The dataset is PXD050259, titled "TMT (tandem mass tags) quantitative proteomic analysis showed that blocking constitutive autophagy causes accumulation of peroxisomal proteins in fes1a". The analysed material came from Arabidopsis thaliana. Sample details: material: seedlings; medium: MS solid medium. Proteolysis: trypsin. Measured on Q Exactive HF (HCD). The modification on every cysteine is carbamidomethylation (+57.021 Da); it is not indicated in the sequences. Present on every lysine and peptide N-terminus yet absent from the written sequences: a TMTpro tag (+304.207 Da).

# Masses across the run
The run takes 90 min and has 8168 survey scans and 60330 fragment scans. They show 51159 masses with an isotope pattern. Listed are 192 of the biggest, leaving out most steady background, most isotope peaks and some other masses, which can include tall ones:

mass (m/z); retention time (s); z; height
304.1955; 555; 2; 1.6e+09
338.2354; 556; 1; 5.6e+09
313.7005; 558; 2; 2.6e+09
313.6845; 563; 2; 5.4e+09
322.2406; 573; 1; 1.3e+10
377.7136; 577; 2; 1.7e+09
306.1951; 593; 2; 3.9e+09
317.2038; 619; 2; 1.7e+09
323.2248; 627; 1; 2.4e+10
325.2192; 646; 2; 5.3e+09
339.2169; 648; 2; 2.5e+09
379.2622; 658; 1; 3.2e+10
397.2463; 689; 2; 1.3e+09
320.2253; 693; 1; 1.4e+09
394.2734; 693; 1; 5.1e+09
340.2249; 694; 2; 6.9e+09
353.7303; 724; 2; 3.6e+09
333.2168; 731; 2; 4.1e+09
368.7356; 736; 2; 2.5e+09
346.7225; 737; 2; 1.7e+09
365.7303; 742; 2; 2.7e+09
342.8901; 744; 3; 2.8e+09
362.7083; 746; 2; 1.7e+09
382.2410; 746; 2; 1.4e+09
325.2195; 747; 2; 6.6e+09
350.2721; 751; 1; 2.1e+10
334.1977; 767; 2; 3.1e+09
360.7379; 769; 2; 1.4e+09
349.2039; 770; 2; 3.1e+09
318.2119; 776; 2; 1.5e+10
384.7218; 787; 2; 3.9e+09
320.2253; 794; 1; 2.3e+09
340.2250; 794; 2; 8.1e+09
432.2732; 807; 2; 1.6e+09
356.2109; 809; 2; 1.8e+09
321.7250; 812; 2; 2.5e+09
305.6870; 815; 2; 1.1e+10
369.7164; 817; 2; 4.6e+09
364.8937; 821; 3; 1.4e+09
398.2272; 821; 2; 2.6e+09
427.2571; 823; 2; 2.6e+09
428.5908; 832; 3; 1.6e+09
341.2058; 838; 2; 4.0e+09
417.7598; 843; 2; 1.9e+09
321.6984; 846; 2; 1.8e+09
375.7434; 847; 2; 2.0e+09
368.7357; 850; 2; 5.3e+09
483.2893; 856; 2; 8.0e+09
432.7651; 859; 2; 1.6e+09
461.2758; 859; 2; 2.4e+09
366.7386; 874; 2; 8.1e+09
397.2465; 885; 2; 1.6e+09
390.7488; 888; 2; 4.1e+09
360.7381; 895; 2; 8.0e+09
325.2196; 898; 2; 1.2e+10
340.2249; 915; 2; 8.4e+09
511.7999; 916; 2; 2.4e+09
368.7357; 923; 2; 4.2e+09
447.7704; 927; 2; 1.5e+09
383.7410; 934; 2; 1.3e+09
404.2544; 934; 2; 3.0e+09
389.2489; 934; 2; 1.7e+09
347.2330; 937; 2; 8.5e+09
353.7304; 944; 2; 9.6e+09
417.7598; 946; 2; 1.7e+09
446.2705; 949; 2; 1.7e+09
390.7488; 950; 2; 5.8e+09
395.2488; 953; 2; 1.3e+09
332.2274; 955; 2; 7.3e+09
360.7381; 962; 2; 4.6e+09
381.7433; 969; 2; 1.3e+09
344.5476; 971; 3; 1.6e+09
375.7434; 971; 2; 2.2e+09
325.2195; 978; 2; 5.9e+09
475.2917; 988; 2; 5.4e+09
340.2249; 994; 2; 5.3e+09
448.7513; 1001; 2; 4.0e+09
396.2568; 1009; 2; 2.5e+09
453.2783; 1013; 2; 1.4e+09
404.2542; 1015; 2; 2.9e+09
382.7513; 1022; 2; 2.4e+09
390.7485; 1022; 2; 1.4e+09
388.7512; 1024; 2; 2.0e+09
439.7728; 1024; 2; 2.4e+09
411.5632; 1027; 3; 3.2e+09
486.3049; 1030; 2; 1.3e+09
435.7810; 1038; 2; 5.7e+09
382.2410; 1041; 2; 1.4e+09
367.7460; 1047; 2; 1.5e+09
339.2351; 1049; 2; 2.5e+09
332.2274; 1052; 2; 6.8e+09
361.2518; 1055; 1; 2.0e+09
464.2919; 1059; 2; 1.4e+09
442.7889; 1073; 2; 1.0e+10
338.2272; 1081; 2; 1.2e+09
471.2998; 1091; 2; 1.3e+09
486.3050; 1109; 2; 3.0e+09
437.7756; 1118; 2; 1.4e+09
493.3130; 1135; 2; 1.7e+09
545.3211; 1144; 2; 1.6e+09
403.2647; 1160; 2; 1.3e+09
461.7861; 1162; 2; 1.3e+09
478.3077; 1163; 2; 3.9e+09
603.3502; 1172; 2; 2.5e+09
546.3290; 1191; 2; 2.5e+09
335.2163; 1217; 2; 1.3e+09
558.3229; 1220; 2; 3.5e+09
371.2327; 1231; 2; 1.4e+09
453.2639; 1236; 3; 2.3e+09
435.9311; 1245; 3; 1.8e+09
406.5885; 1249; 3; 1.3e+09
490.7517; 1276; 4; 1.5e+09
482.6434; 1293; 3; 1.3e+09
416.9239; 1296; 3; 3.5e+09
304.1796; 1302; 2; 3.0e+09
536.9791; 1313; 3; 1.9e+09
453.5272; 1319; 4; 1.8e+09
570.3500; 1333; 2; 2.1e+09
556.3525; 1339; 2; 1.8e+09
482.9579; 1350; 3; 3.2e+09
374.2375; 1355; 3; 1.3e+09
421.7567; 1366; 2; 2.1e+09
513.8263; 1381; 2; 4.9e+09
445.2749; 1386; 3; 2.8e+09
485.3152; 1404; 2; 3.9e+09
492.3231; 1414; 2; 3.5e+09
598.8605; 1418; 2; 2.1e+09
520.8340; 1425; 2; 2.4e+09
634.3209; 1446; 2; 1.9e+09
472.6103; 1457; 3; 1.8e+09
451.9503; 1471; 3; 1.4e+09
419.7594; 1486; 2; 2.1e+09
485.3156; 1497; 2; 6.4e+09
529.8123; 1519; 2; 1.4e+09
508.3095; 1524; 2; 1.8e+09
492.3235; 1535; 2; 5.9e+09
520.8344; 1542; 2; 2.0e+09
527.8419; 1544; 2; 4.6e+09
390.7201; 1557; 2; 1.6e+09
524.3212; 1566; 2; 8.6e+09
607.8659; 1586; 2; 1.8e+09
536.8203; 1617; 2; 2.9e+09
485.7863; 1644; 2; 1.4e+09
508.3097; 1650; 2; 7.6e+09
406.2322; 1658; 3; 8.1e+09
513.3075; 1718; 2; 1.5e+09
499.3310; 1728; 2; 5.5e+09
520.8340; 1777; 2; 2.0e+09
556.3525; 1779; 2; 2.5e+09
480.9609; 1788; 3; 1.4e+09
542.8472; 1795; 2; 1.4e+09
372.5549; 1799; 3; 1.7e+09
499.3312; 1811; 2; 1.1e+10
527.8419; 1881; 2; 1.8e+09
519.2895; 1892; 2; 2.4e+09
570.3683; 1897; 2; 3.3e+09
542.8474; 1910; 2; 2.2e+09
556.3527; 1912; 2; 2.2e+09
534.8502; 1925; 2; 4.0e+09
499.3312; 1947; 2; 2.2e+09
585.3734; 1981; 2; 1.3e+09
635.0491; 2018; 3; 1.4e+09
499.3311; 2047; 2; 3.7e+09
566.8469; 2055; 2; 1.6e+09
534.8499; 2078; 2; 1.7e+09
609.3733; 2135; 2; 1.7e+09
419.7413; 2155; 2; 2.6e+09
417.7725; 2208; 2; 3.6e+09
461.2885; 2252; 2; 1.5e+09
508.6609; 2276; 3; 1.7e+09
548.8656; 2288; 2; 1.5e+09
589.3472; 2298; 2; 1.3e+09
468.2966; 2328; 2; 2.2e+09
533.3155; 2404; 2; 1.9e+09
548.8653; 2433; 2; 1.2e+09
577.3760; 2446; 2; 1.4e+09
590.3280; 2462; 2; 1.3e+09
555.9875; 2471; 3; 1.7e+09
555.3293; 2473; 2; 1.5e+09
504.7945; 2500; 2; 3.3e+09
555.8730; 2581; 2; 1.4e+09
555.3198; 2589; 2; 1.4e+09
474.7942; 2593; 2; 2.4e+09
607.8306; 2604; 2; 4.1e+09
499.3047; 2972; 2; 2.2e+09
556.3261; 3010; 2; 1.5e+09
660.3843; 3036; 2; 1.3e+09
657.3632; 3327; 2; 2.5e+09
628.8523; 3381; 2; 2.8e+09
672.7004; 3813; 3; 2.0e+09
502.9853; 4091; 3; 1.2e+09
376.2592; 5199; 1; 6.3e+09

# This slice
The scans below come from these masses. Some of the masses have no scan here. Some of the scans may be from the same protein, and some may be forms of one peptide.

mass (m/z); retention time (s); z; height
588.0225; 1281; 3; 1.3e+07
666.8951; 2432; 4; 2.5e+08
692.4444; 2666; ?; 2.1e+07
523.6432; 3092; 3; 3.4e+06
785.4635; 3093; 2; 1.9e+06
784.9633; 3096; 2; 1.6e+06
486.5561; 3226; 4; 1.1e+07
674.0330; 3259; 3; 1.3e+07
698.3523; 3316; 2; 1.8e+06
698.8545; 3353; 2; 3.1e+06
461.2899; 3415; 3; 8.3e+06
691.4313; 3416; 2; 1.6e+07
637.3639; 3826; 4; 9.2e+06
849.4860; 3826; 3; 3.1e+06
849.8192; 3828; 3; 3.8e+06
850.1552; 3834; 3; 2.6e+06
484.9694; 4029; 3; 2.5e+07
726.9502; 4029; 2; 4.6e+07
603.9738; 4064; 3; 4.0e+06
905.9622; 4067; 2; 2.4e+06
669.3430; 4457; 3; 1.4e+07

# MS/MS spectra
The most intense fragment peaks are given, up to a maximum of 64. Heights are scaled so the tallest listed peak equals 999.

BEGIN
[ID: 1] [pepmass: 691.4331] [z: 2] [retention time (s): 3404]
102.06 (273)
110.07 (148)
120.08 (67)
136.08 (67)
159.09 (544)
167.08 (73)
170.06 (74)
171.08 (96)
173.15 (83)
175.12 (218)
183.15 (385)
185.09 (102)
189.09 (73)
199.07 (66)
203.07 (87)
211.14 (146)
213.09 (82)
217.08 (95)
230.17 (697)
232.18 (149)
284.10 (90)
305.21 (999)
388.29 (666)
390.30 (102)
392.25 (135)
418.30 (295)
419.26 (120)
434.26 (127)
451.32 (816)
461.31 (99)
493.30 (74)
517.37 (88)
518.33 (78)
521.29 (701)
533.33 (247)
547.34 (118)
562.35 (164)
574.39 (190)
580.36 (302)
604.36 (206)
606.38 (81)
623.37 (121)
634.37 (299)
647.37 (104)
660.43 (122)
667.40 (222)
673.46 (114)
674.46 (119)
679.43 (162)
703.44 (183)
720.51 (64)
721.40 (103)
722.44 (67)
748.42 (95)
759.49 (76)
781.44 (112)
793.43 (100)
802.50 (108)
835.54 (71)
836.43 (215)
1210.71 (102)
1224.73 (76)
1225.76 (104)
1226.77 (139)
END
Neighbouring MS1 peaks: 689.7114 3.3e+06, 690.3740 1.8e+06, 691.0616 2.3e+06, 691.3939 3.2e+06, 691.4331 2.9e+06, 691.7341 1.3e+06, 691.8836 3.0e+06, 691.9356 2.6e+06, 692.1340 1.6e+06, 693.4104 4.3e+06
Explained peaks:
imm(E) 102.06
cleaved tag 305.21
a1 390.30
b1 418.30
y1 451.32
b2 533.33
y2-H2O 562.35
y2 580.36
b3 604.36
y3 679.43
b4 703.44
b5 802.50
Assignment: LDAVVEK
Reliability: confident, 99%
Other contenders: none in contention

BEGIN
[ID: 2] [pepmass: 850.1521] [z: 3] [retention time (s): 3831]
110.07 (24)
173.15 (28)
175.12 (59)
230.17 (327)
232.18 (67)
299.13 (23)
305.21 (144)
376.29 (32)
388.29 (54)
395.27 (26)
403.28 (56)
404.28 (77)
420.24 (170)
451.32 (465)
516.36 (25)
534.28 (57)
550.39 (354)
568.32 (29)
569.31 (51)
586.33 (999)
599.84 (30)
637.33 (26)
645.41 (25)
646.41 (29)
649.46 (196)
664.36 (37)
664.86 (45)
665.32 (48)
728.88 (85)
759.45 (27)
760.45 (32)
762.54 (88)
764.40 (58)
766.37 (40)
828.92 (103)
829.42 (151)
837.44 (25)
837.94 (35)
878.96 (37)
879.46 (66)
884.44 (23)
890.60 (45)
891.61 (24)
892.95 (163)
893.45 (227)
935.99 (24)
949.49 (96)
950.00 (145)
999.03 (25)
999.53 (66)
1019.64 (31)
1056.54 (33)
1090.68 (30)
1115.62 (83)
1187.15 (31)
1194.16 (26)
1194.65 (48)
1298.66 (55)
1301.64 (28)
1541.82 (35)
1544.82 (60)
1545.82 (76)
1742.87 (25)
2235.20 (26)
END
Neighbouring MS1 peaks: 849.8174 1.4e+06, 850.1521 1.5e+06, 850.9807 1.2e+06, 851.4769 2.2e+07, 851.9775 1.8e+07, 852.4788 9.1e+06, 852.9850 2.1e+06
Explained peaks:
cleaved tag 305.21
b1 420.24
y1 451.32
b2 534.28
y2 550.39
b5^2 599.84
a3 637.33
y3 649.46
b6^2 664.36
b6^2 M+1 664.86
b7^2 728.88
y4 762.54
b8^2 764.40
b4 766.37
b9^2 828.92
b9^2 M+1 829.42
b10-NH3^2 884.44
y5 890.60
b10^2 892.95
b10^2 M+1 893.45
b11^2 949.49
b11^2 M+1 950.00
b12^2 999.03
b12^2 M+1 999.53
y6 1019.64
y7 1090.68
Assignment: DNMTKEEAEQLVVK with an M+2 precursor
Reliability: confident, 99%
Other contenders: none in contention

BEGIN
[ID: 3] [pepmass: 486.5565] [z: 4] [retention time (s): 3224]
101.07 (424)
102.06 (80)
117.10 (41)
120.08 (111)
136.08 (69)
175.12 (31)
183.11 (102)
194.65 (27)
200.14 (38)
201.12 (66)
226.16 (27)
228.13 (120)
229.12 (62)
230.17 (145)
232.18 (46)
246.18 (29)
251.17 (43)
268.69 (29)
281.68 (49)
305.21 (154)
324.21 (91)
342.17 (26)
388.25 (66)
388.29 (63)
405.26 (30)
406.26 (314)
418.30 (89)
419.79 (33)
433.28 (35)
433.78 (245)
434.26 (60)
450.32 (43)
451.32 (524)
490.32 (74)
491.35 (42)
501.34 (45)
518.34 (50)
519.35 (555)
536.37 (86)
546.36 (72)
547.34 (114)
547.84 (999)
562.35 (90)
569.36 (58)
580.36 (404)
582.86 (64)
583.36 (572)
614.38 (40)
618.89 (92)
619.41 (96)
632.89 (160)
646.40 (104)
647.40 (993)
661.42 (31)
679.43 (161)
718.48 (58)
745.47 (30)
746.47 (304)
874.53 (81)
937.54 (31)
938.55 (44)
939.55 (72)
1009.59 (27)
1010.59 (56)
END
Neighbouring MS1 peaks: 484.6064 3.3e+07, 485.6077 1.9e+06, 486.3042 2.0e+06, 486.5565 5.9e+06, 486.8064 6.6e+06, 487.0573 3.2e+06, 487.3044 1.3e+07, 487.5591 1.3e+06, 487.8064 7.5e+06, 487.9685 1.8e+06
Compared with scan 1, the neutral mass is about 561.35 Da heavier. Shared peaks include scan 1's y1, y2 and y3.
Explained peaks:
imm(E) 102.06
internal LD-CO 201.12
y1^2 226.16
internal LD 229.12
y2-H2O^2 281.68
cleaved tag 305.21
a1 406.26
b2^2 433.78
b1 434.26
y1 451.32
b3^2 490.32
b4^2 547.84
y2-H2O 562.35
y2 580.36
b5^2 583.36
b6^2 632.89
y3-H2O 661.42
y3 679.43
y8-H2O^2 746.47
Assignment: EKLDAVVEK
Reliability: confident, 99%
Other contenders: none in contention

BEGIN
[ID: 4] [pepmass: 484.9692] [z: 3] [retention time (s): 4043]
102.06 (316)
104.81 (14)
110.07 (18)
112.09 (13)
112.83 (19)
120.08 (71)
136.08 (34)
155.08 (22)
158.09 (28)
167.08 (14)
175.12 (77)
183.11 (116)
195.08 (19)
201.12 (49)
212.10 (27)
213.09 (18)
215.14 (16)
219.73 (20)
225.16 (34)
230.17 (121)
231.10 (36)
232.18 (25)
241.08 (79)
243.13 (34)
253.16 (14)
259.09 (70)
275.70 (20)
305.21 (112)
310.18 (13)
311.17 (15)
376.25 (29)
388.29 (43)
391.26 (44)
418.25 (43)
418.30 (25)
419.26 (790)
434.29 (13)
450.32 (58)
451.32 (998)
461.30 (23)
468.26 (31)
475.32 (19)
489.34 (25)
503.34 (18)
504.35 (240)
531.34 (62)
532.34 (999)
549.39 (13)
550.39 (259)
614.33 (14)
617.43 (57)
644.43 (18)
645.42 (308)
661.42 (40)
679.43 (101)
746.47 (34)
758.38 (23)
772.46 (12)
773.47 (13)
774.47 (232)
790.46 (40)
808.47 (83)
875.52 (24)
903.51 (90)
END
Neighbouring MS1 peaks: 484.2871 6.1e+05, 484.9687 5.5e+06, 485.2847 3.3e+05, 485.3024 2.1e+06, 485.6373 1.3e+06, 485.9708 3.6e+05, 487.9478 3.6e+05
Explained peaks:
imm(E) 102.06
internal LE-CO 215.14
internal EE-CO 231.10
internal EE-H2O 241.08
internal LE 243.13
internal EE 259.09
y2^2 275.70
cleaved tag 305.21
a1 391.26
b1 419.26
y1-NH3 434.29
y1 451.32
a2 504.35
b2 532.34
y2 550.39
a3 617.43
b3 645.42
y3-H2O 661.42
y3 679.43
a4 746.47
b4 774.47
y4-H2O 790.46
y4 808.47
a5 875.52
b5 903.51
Assignment: NLLEEVK
Reliability: confident, 99%
Other contenders: none in contention

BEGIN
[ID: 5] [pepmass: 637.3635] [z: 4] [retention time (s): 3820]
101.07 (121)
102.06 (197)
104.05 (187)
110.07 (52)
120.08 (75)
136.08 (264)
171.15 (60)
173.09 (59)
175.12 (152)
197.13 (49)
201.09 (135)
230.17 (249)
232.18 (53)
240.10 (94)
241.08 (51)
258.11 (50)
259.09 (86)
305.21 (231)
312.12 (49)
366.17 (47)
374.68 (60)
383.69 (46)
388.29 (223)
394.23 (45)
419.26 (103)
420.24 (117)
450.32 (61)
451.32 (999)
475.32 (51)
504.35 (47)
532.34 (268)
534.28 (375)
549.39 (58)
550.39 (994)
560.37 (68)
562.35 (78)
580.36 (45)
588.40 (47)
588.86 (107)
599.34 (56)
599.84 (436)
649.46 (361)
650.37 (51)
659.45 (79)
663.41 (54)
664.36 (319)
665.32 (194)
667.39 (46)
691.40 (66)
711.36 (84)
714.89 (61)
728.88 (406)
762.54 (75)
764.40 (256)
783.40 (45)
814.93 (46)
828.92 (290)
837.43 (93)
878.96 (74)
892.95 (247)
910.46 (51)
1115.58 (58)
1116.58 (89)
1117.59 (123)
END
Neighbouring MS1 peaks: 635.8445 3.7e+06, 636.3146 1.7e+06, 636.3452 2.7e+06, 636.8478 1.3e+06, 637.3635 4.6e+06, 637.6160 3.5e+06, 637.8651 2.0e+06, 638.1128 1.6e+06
Explained peaks:
imm(Q) 101.07
imm(E) 102.06
imm(M) 104.05
internal EA-CO 173.09
internal EA 201.09
internal EQ-H2O 240.10
internal EE-H2O 241.08
internal EQ 258.11
internal EE 259.09
cleaved tag 305.21
b1 420.24
y1 451.32
b2 534.28
y2 550.39
internal KE 562.35
b5^2 599.84
y3 649.46
b6^2 664.36
b3 665.32
internal KEE 691.40
b7^2 728.88
y4 762.54
b8^2 764.40
b9^2 828.92
b10^2 892.95
Assignment: DNMTKEEAEQLVVK
Reliability: confident, 99%
Other contenders: none in contention

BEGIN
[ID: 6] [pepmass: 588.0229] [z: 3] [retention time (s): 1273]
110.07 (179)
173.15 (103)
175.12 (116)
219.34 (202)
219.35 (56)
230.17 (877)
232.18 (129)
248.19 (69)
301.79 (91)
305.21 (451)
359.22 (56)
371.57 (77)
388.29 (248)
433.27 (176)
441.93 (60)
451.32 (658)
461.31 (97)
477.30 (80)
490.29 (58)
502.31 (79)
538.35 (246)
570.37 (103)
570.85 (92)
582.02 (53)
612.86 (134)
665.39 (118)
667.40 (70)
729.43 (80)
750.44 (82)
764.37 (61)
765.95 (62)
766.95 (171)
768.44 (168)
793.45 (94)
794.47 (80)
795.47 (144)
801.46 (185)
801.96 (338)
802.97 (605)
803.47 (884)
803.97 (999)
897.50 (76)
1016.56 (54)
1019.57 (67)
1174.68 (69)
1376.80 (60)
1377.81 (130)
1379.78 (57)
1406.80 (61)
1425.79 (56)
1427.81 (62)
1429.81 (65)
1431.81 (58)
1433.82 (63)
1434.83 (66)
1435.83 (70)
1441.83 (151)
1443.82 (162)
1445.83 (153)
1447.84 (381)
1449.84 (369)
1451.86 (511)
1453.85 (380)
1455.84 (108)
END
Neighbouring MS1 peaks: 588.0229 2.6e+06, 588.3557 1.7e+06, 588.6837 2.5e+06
Explained peaks:
cleaved tag 305.21
b1 433.27
y1 451.32
y2 538.35
precursor-H2O^3 582.02
b5^2 612.86
y6^2 665.39
y3 667.40
y4-H2O 750.44
y4 768.44
y5 897.50
Assignment: QKETESK
Reliability: confident, 99%
Other contenders: none in contention

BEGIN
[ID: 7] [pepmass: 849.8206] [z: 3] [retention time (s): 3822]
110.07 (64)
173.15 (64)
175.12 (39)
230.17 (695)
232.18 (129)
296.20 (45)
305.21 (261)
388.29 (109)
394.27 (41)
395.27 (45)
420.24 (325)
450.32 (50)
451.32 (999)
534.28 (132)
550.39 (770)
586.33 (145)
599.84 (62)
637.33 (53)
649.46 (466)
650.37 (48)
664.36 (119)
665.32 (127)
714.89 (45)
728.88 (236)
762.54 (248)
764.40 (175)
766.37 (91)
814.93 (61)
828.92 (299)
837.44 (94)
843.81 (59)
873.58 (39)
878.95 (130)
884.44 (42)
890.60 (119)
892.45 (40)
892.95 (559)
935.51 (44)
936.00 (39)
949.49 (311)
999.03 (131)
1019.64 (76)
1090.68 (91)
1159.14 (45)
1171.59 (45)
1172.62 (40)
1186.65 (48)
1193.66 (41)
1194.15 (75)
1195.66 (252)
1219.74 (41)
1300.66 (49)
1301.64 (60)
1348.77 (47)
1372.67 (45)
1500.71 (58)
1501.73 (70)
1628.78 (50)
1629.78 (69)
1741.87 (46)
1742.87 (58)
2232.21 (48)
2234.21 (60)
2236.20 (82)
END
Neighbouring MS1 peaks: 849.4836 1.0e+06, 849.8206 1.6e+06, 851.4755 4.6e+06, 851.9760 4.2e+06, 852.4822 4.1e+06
Explained peaks:
cleaved tag 305.21
b1 420.24
y1 451.32
b2 534.28
y2 550.39
b5^2 599.84
a3 637.33
y3 649.46
b6^2 664.36
b3 665.32
b7^2 728.88
y4 762.54
b8^2 764.40
b4 766.37
b9^2 828.92
precursor-NH3^3 843.81
y5-NH3 873.58
b10-NH3^2 884.44
y5 890.60
b10^2 892.95
b11^2 949.49
b12^2 999.03
y6 1019.64
y7 1090.68
y9 1348.77
Assignment: DNMTKEEAEQLVVK with an M+1 precursor
Reliability: confident, 99%
Other contenders: none in contention

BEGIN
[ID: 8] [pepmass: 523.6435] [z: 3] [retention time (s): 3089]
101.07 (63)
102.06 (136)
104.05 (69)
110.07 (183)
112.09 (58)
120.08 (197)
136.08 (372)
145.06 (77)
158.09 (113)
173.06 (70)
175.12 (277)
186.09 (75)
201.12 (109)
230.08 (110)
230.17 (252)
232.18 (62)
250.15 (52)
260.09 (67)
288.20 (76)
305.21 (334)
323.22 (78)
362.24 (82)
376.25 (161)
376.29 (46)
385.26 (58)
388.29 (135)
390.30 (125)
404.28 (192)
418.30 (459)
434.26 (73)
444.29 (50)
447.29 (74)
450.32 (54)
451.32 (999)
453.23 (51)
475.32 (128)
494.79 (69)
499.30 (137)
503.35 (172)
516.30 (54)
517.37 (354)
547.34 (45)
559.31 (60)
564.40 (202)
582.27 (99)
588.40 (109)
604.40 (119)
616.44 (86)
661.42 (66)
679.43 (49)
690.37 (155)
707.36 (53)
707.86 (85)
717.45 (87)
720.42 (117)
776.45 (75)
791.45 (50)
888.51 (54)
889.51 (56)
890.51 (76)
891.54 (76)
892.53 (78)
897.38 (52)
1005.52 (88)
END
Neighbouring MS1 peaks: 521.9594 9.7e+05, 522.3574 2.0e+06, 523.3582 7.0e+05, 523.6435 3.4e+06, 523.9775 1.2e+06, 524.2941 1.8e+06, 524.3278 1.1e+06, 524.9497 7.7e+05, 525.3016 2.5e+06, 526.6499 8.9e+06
Explained peaks:
internal GDG 230.08
internal SGD 260.09
cleaved tag 305.21
a1 390.30
b1 418.30
y1 451.32
b2 517.37
y2 564.40
b3 604.40
b4 661.42
y3 679.43
b5 776.45
b8 1005.52
Assignment: LVSGDGGDLK
Reliability: confident, 99%
Other contenders: none in contention

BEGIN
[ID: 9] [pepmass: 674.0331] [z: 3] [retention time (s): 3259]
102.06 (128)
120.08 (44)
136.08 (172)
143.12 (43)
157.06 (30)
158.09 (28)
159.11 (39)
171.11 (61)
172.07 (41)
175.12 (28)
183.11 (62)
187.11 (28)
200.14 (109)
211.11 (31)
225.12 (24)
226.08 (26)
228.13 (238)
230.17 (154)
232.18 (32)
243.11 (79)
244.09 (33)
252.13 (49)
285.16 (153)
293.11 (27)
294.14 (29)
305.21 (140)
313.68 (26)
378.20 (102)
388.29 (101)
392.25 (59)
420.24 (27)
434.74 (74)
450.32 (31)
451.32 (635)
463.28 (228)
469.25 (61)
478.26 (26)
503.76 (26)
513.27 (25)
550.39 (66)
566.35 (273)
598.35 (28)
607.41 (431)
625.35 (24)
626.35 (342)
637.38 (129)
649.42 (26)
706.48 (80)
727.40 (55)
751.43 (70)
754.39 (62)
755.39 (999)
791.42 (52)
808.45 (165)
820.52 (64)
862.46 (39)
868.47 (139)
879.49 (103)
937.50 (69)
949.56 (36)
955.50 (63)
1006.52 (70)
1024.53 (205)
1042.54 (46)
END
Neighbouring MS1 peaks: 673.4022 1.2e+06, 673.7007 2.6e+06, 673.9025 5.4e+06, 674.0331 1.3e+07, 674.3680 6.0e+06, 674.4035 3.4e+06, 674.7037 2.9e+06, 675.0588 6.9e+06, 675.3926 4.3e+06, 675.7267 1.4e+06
Explained peaks:
imm(E) 102.06
imm(Y) 136.08
internal VA-CO 143.12
internal SV-CO 159.11
internal VA 171.11
internal GN 172.07
internal SV 187.11
internal VAG 228.13
internal AGN 243.11
internal YE 293.11
cleaved tag 305.21
b1 392.25
y1 451.32
b2 463.28
y2 566.35
a3 598.35
b3 626.35
y3 637.38
a4 727.40
y4 751.43
b4 755.39
y5-NH3 791.42
y5 808.45
y6-NH3 862.46
b5 868.47
y6 879.49
b6-H2O 937.50
b6 955.50
b7-H2O 1024.53
b7 1042.54
Assignment: SAYELSSVAGNADK
Reliability: confident, 99%
Other contenders: none in contention

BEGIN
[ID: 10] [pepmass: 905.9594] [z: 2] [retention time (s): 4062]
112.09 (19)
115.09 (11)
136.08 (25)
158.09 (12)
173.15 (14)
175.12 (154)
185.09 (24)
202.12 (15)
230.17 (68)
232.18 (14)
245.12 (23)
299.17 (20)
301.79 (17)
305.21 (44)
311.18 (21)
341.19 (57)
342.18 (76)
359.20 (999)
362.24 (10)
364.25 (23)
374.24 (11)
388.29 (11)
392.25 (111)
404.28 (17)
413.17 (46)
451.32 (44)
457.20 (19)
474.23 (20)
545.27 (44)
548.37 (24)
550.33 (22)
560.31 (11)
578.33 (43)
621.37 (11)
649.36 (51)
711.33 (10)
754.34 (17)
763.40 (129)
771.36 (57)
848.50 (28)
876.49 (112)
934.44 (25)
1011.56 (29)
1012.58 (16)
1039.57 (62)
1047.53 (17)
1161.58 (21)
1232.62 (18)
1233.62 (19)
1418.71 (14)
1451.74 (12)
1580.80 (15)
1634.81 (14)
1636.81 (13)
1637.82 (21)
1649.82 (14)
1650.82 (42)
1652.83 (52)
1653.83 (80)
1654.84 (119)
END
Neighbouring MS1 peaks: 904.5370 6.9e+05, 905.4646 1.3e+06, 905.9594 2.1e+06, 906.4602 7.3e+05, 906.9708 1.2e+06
Explained peaks:
imm(R-NH3) 112.09
imm(Y) 136.08
y1-NH3 158.09
y1 175.12
internal PS 185.09
y2-NH3 245.12
internal ANL 299.17
cleaved tag 305.21
y3-H2O 341.19
y3-NH3 342.18
y3 359.20
a1 364.25
b1 392.25
internal PEAD 413.17
y4-NH3 457.20
y4 474.23
y5 545.27
a2 550.33
b2-H2O 560.31
b2 578.33
a3 621.37
b3 649.36
y7-NH3 754.34
b4 763.40
y7 771.36
a5 848.50
b5 876.49
Assignment: SWANLYPEADPSR with an M+1 precursor
Reliability: confident, 99%
Other contenders: none in contention

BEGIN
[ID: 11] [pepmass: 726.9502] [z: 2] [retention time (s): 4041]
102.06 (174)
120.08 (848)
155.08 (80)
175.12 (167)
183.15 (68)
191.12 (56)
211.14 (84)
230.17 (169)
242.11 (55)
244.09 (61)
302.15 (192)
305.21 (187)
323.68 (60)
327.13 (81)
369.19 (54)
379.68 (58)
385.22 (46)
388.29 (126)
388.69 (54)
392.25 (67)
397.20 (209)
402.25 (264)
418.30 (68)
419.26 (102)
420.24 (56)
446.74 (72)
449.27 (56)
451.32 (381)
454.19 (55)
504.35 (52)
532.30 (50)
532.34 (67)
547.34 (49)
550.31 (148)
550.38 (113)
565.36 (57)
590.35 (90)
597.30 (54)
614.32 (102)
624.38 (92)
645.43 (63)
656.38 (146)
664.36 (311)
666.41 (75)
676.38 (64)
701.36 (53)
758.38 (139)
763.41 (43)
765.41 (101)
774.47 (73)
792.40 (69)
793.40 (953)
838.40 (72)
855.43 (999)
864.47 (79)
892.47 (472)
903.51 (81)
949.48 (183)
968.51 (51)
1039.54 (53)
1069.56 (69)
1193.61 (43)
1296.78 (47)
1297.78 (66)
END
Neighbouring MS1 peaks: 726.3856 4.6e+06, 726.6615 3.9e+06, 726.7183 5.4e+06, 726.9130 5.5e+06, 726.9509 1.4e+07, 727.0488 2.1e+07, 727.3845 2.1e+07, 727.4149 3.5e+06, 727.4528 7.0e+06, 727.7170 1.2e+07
The same neutral mass as scan 4, in a different charge state and at about the same time. Shared peaks include that scan's b1, b2, b3, b4, b5, y1 and y2.
Explained peaks:
imm(E) 102.06
cleaved tag 305.21
b1 419.26
y1 451.32
a2 504.35
b2 532.34
y2 550.38
b3 645.43
b4 774.47
b5 903.51
Assignment: NLLEEVK
Reliability: likely, 80%
Other contenders: LGVAEEVK, unlikely, 10%
Another sequence also explains some of the peaks.
Likely interfering peptide: SGTNEVFATLPGSPDNIR, charge 3, m/z 727.05; its peaks: y1 175.12, y3 402.25, b2 449.27, b3 550.31, y5 614.32, b4 664.36, y6 701.36, y7 758.38, b5 793.40, y8 855.43, b6 892.47, y9 968.51, b7 1039.54, y10 1069.56

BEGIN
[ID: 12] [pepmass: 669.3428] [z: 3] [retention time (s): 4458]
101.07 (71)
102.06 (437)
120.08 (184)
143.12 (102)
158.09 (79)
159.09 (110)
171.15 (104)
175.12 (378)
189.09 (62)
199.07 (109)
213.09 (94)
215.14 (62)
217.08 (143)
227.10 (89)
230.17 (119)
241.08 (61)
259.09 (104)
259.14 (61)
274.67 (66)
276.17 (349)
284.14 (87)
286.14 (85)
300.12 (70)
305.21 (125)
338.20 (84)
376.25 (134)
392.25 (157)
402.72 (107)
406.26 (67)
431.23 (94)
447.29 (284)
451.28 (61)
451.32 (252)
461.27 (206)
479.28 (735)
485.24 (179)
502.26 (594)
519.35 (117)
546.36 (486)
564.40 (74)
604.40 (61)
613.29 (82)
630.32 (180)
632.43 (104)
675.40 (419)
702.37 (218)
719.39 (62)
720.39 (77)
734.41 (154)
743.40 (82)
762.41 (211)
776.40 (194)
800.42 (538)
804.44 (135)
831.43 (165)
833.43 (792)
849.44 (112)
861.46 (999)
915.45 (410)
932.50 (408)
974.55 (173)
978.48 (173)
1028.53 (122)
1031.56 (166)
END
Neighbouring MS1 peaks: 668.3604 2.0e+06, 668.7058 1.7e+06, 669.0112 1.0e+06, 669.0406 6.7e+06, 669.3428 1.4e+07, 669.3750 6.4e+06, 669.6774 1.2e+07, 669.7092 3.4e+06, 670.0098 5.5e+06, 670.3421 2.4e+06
Explained peaks:
imm(Q) 101.07
imm(E) 102.06
y1-NH3 158.09
imm(W) 159.09
y1 175.12
y2-NH3 259.14
y2 276.17
internal LDG 286.14
cleaved tag 305.21
b1 392.25
a2 451.28
b2-H2O 461.27
b2 479.28
y4-NH3 485.24
y4 502.26
y5-NH3 613.29
y5 630.32
a4 734.41
y6 743.40
b4 762.41
y7 800.42
b5-H2O 831.43
b5 849.44
y8 915.45
b6 978.48
y9 1028.53
Assignment: SSPWSELDGLQPETR
Reliability: confident, 99%
Other contenders: none in contention

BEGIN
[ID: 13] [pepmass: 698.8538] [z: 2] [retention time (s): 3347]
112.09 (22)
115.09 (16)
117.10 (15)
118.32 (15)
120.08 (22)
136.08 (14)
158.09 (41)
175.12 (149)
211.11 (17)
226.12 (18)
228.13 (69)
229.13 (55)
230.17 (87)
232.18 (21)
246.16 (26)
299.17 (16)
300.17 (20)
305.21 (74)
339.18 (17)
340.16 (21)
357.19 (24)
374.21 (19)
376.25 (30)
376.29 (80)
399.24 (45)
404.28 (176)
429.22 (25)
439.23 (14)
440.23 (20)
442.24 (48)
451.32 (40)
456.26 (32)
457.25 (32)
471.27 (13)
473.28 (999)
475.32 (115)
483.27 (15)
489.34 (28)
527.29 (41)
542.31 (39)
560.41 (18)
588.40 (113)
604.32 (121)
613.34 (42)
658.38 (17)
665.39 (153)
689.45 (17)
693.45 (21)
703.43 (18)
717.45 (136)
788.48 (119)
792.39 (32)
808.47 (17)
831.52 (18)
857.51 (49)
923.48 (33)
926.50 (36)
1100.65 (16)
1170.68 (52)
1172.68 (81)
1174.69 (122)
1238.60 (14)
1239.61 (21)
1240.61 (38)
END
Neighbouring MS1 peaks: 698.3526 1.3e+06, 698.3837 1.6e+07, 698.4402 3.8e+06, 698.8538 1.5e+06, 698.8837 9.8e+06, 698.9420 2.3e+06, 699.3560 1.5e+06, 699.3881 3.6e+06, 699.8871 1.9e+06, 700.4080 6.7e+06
Explained peaks:
imm(R-NH3) 112.09
imm(F) 120.08
y1-NH3 158.09
y1 175.12
y4^2 229.13
cleaved tag 305.21
y4-NH3 440.23
y4 457.25
y5 604.32
b4 792.39
Assignment: GWEDFPQGR with an M+1 precursor
Reliability: possible, 45%
Other contenders: none in contention

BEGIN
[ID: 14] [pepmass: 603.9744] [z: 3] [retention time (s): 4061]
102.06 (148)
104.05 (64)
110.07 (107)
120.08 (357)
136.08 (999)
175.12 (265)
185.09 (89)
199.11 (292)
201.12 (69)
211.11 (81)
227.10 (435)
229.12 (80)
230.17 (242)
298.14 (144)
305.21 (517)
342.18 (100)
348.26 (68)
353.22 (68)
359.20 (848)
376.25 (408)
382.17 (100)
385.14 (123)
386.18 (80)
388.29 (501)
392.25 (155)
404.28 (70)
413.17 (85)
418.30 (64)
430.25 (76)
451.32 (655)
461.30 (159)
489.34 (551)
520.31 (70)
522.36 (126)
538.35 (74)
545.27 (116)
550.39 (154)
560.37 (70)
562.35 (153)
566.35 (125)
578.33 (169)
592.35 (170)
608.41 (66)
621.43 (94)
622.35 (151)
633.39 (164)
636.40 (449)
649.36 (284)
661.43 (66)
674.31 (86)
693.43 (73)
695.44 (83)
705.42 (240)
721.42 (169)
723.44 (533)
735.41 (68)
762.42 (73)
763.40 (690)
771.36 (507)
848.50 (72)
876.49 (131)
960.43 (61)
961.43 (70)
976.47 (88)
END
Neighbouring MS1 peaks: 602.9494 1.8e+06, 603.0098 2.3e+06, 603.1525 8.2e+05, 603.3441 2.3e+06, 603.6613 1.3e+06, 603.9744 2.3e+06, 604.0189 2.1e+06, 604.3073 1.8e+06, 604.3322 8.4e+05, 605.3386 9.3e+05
Explained peaks:
imm(E) 102.06
imm(Y) 136.08
y1 175.12
internal PEA 298.14
cleaved tag 305.21
y3-NH3 342.18
y3 359.20
y7^2 386.18
b1 392.25
internal PEAD 413.17
y5 545.27
b2 578.33
b3 649.36
y6 674.31
a4 735.41
b4 763.40
y7 771.36
a5 848.50
b5 876.49
Assignment: SWANLYPEADPSR
Reliability: confident, 99%
Other contenders: none in contention

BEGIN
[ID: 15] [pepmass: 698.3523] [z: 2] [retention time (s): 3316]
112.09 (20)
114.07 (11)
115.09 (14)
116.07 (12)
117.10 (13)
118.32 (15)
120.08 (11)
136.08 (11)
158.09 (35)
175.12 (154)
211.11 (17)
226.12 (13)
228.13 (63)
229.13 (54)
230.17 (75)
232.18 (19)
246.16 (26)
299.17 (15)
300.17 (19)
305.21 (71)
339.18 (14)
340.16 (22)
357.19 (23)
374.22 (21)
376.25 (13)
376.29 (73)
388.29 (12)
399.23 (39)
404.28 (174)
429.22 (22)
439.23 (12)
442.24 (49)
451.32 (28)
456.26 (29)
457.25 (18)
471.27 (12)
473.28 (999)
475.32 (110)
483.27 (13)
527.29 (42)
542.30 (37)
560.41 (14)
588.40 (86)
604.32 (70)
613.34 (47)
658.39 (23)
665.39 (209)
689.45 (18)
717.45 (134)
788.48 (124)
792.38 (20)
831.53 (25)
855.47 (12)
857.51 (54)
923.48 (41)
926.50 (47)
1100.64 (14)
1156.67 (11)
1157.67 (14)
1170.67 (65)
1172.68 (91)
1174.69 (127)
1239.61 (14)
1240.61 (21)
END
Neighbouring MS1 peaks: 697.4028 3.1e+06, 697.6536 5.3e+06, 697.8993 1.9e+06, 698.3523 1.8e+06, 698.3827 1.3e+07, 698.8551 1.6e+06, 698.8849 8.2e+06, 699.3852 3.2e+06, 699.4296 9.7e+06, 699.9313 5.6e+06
Explained peaks:
imm(R-NH3) 112.09
imm(F) 120.08
y1-NH3 158.09
y1 175.12
y4^2 229.13
cleaved tag 305.21
y4 457.25
y5 604.32
b4 792.38
Assignment: GWEDFPQGR
Reliability: unlikely, 35%
Other contenders: none in contention

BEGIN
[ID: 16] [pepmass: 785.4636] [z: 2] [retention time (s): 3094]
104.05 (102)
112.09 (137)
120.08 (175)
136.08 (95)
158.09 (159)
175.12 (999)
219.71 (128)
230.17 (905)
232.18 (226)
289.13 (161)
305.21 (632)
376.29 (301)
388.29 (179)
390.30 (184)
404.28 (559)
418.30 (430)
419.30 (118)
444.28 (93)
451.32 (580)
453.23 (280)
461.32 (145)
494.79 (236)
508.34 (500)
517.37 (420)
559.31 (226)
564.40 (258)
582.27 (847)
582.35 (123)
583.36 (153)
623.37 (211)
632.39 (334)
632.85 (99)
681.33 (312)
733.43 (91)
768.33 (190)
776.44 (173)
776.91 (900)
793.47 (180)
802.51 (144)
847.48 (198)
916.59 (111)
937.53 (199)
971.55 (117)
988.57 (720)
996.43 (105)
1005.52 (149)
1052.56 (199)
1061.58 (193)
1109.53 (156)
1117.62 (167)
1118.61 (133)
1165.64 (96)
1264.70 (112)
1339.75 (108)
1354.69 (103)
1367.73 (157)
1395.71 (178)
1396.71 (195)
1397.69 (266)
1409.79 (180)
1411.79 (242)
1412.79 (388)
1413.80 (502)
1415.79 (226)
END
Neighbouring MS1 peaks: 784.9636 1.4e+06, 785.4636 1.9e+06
Explained peaks:
cleaved tag 305.21
a1 390.30
b1 418.30
y1 451.32
b2 517.37
y2 564.40
b5 776.44
y5 793.47
b8 1005.52
y8 1052.56
b9 1118.61
Assignment: LVSGDGGDLK with an M+1 precursor
Reliability: confident, 99%
Other contenders: none in contention

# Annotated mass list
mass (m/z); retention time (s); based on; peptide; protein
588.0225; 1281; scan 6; QKETESK; CDC5
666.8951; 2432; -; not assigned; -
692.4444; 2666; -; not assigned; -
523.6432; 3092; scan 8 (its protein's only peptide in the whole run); LVSGDGGDLK; CSLE1 (rests on one peptide)
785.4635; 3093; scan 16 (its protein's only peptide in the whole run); LVSGDGGDLK with an M+1 precursor; CSLE1 (rests on one peptide)
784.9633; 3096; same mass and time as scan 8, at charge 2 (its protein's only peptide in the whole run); LVSGDGGDLK; CSLE1 (rests on one peptide)
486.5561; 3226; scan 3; EKLDAVVEK; MTHFR2
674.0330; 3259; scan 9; SAYELSSVAGNADK; CDC5
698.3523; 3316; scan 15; GWEDFPQGR (only a guess); MTHFR2, if the peptide is right
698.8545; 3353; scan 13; GWEDFPQGR with an M+1 precursor (only a guess); MTHFR2, if the peptide is right
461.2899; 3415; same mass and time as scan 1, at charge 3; LDAVVEK; MTHFR2
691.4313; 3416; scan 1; LDAVVEK; MTHFR2
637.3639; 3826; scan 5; DNMTKEEAEQLVVK; PBA1
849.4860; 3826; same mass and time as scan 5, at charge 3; DNMTKEEAEQLVVK; PBA1
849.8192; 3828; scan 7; DNMTKEEAEQLVVK with an M+1 precursor; PBA1
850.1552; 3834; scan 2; DNMTKEEAEQLVVK with an M+2 precursor; PBA1
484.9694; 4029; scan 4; NLLEEVK; MTHFR2
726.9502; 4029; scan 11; NLLEEVK (uncertain); MTHFR2, if the peptide is right
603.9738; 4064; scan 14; SWANLYPEADPSR; MTHFR2
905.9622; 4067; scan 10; SWANLYPEADPSR with an M+1 precursor; MTHFR2
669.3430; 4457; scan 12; SSPWSELDGLQPETR; MTHFR2

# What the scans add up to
- Scans 1, 3, 4, 10, 12 and 14: 5 peptides of Methylenetetrahydrofolate reductase (NADH) 2 (MTHFR2, O80585). These scans cover residues 408-422, 477-485 and 550-569 of its 594 residues. Scans 11, 13 and 15 may belong here too.
- Scans 6 and 9: 2 peptides of Cell division cycle 5-like protein (CDC5, P92948). These scans cover residues 676-689 and 778-784 of its 844 residues.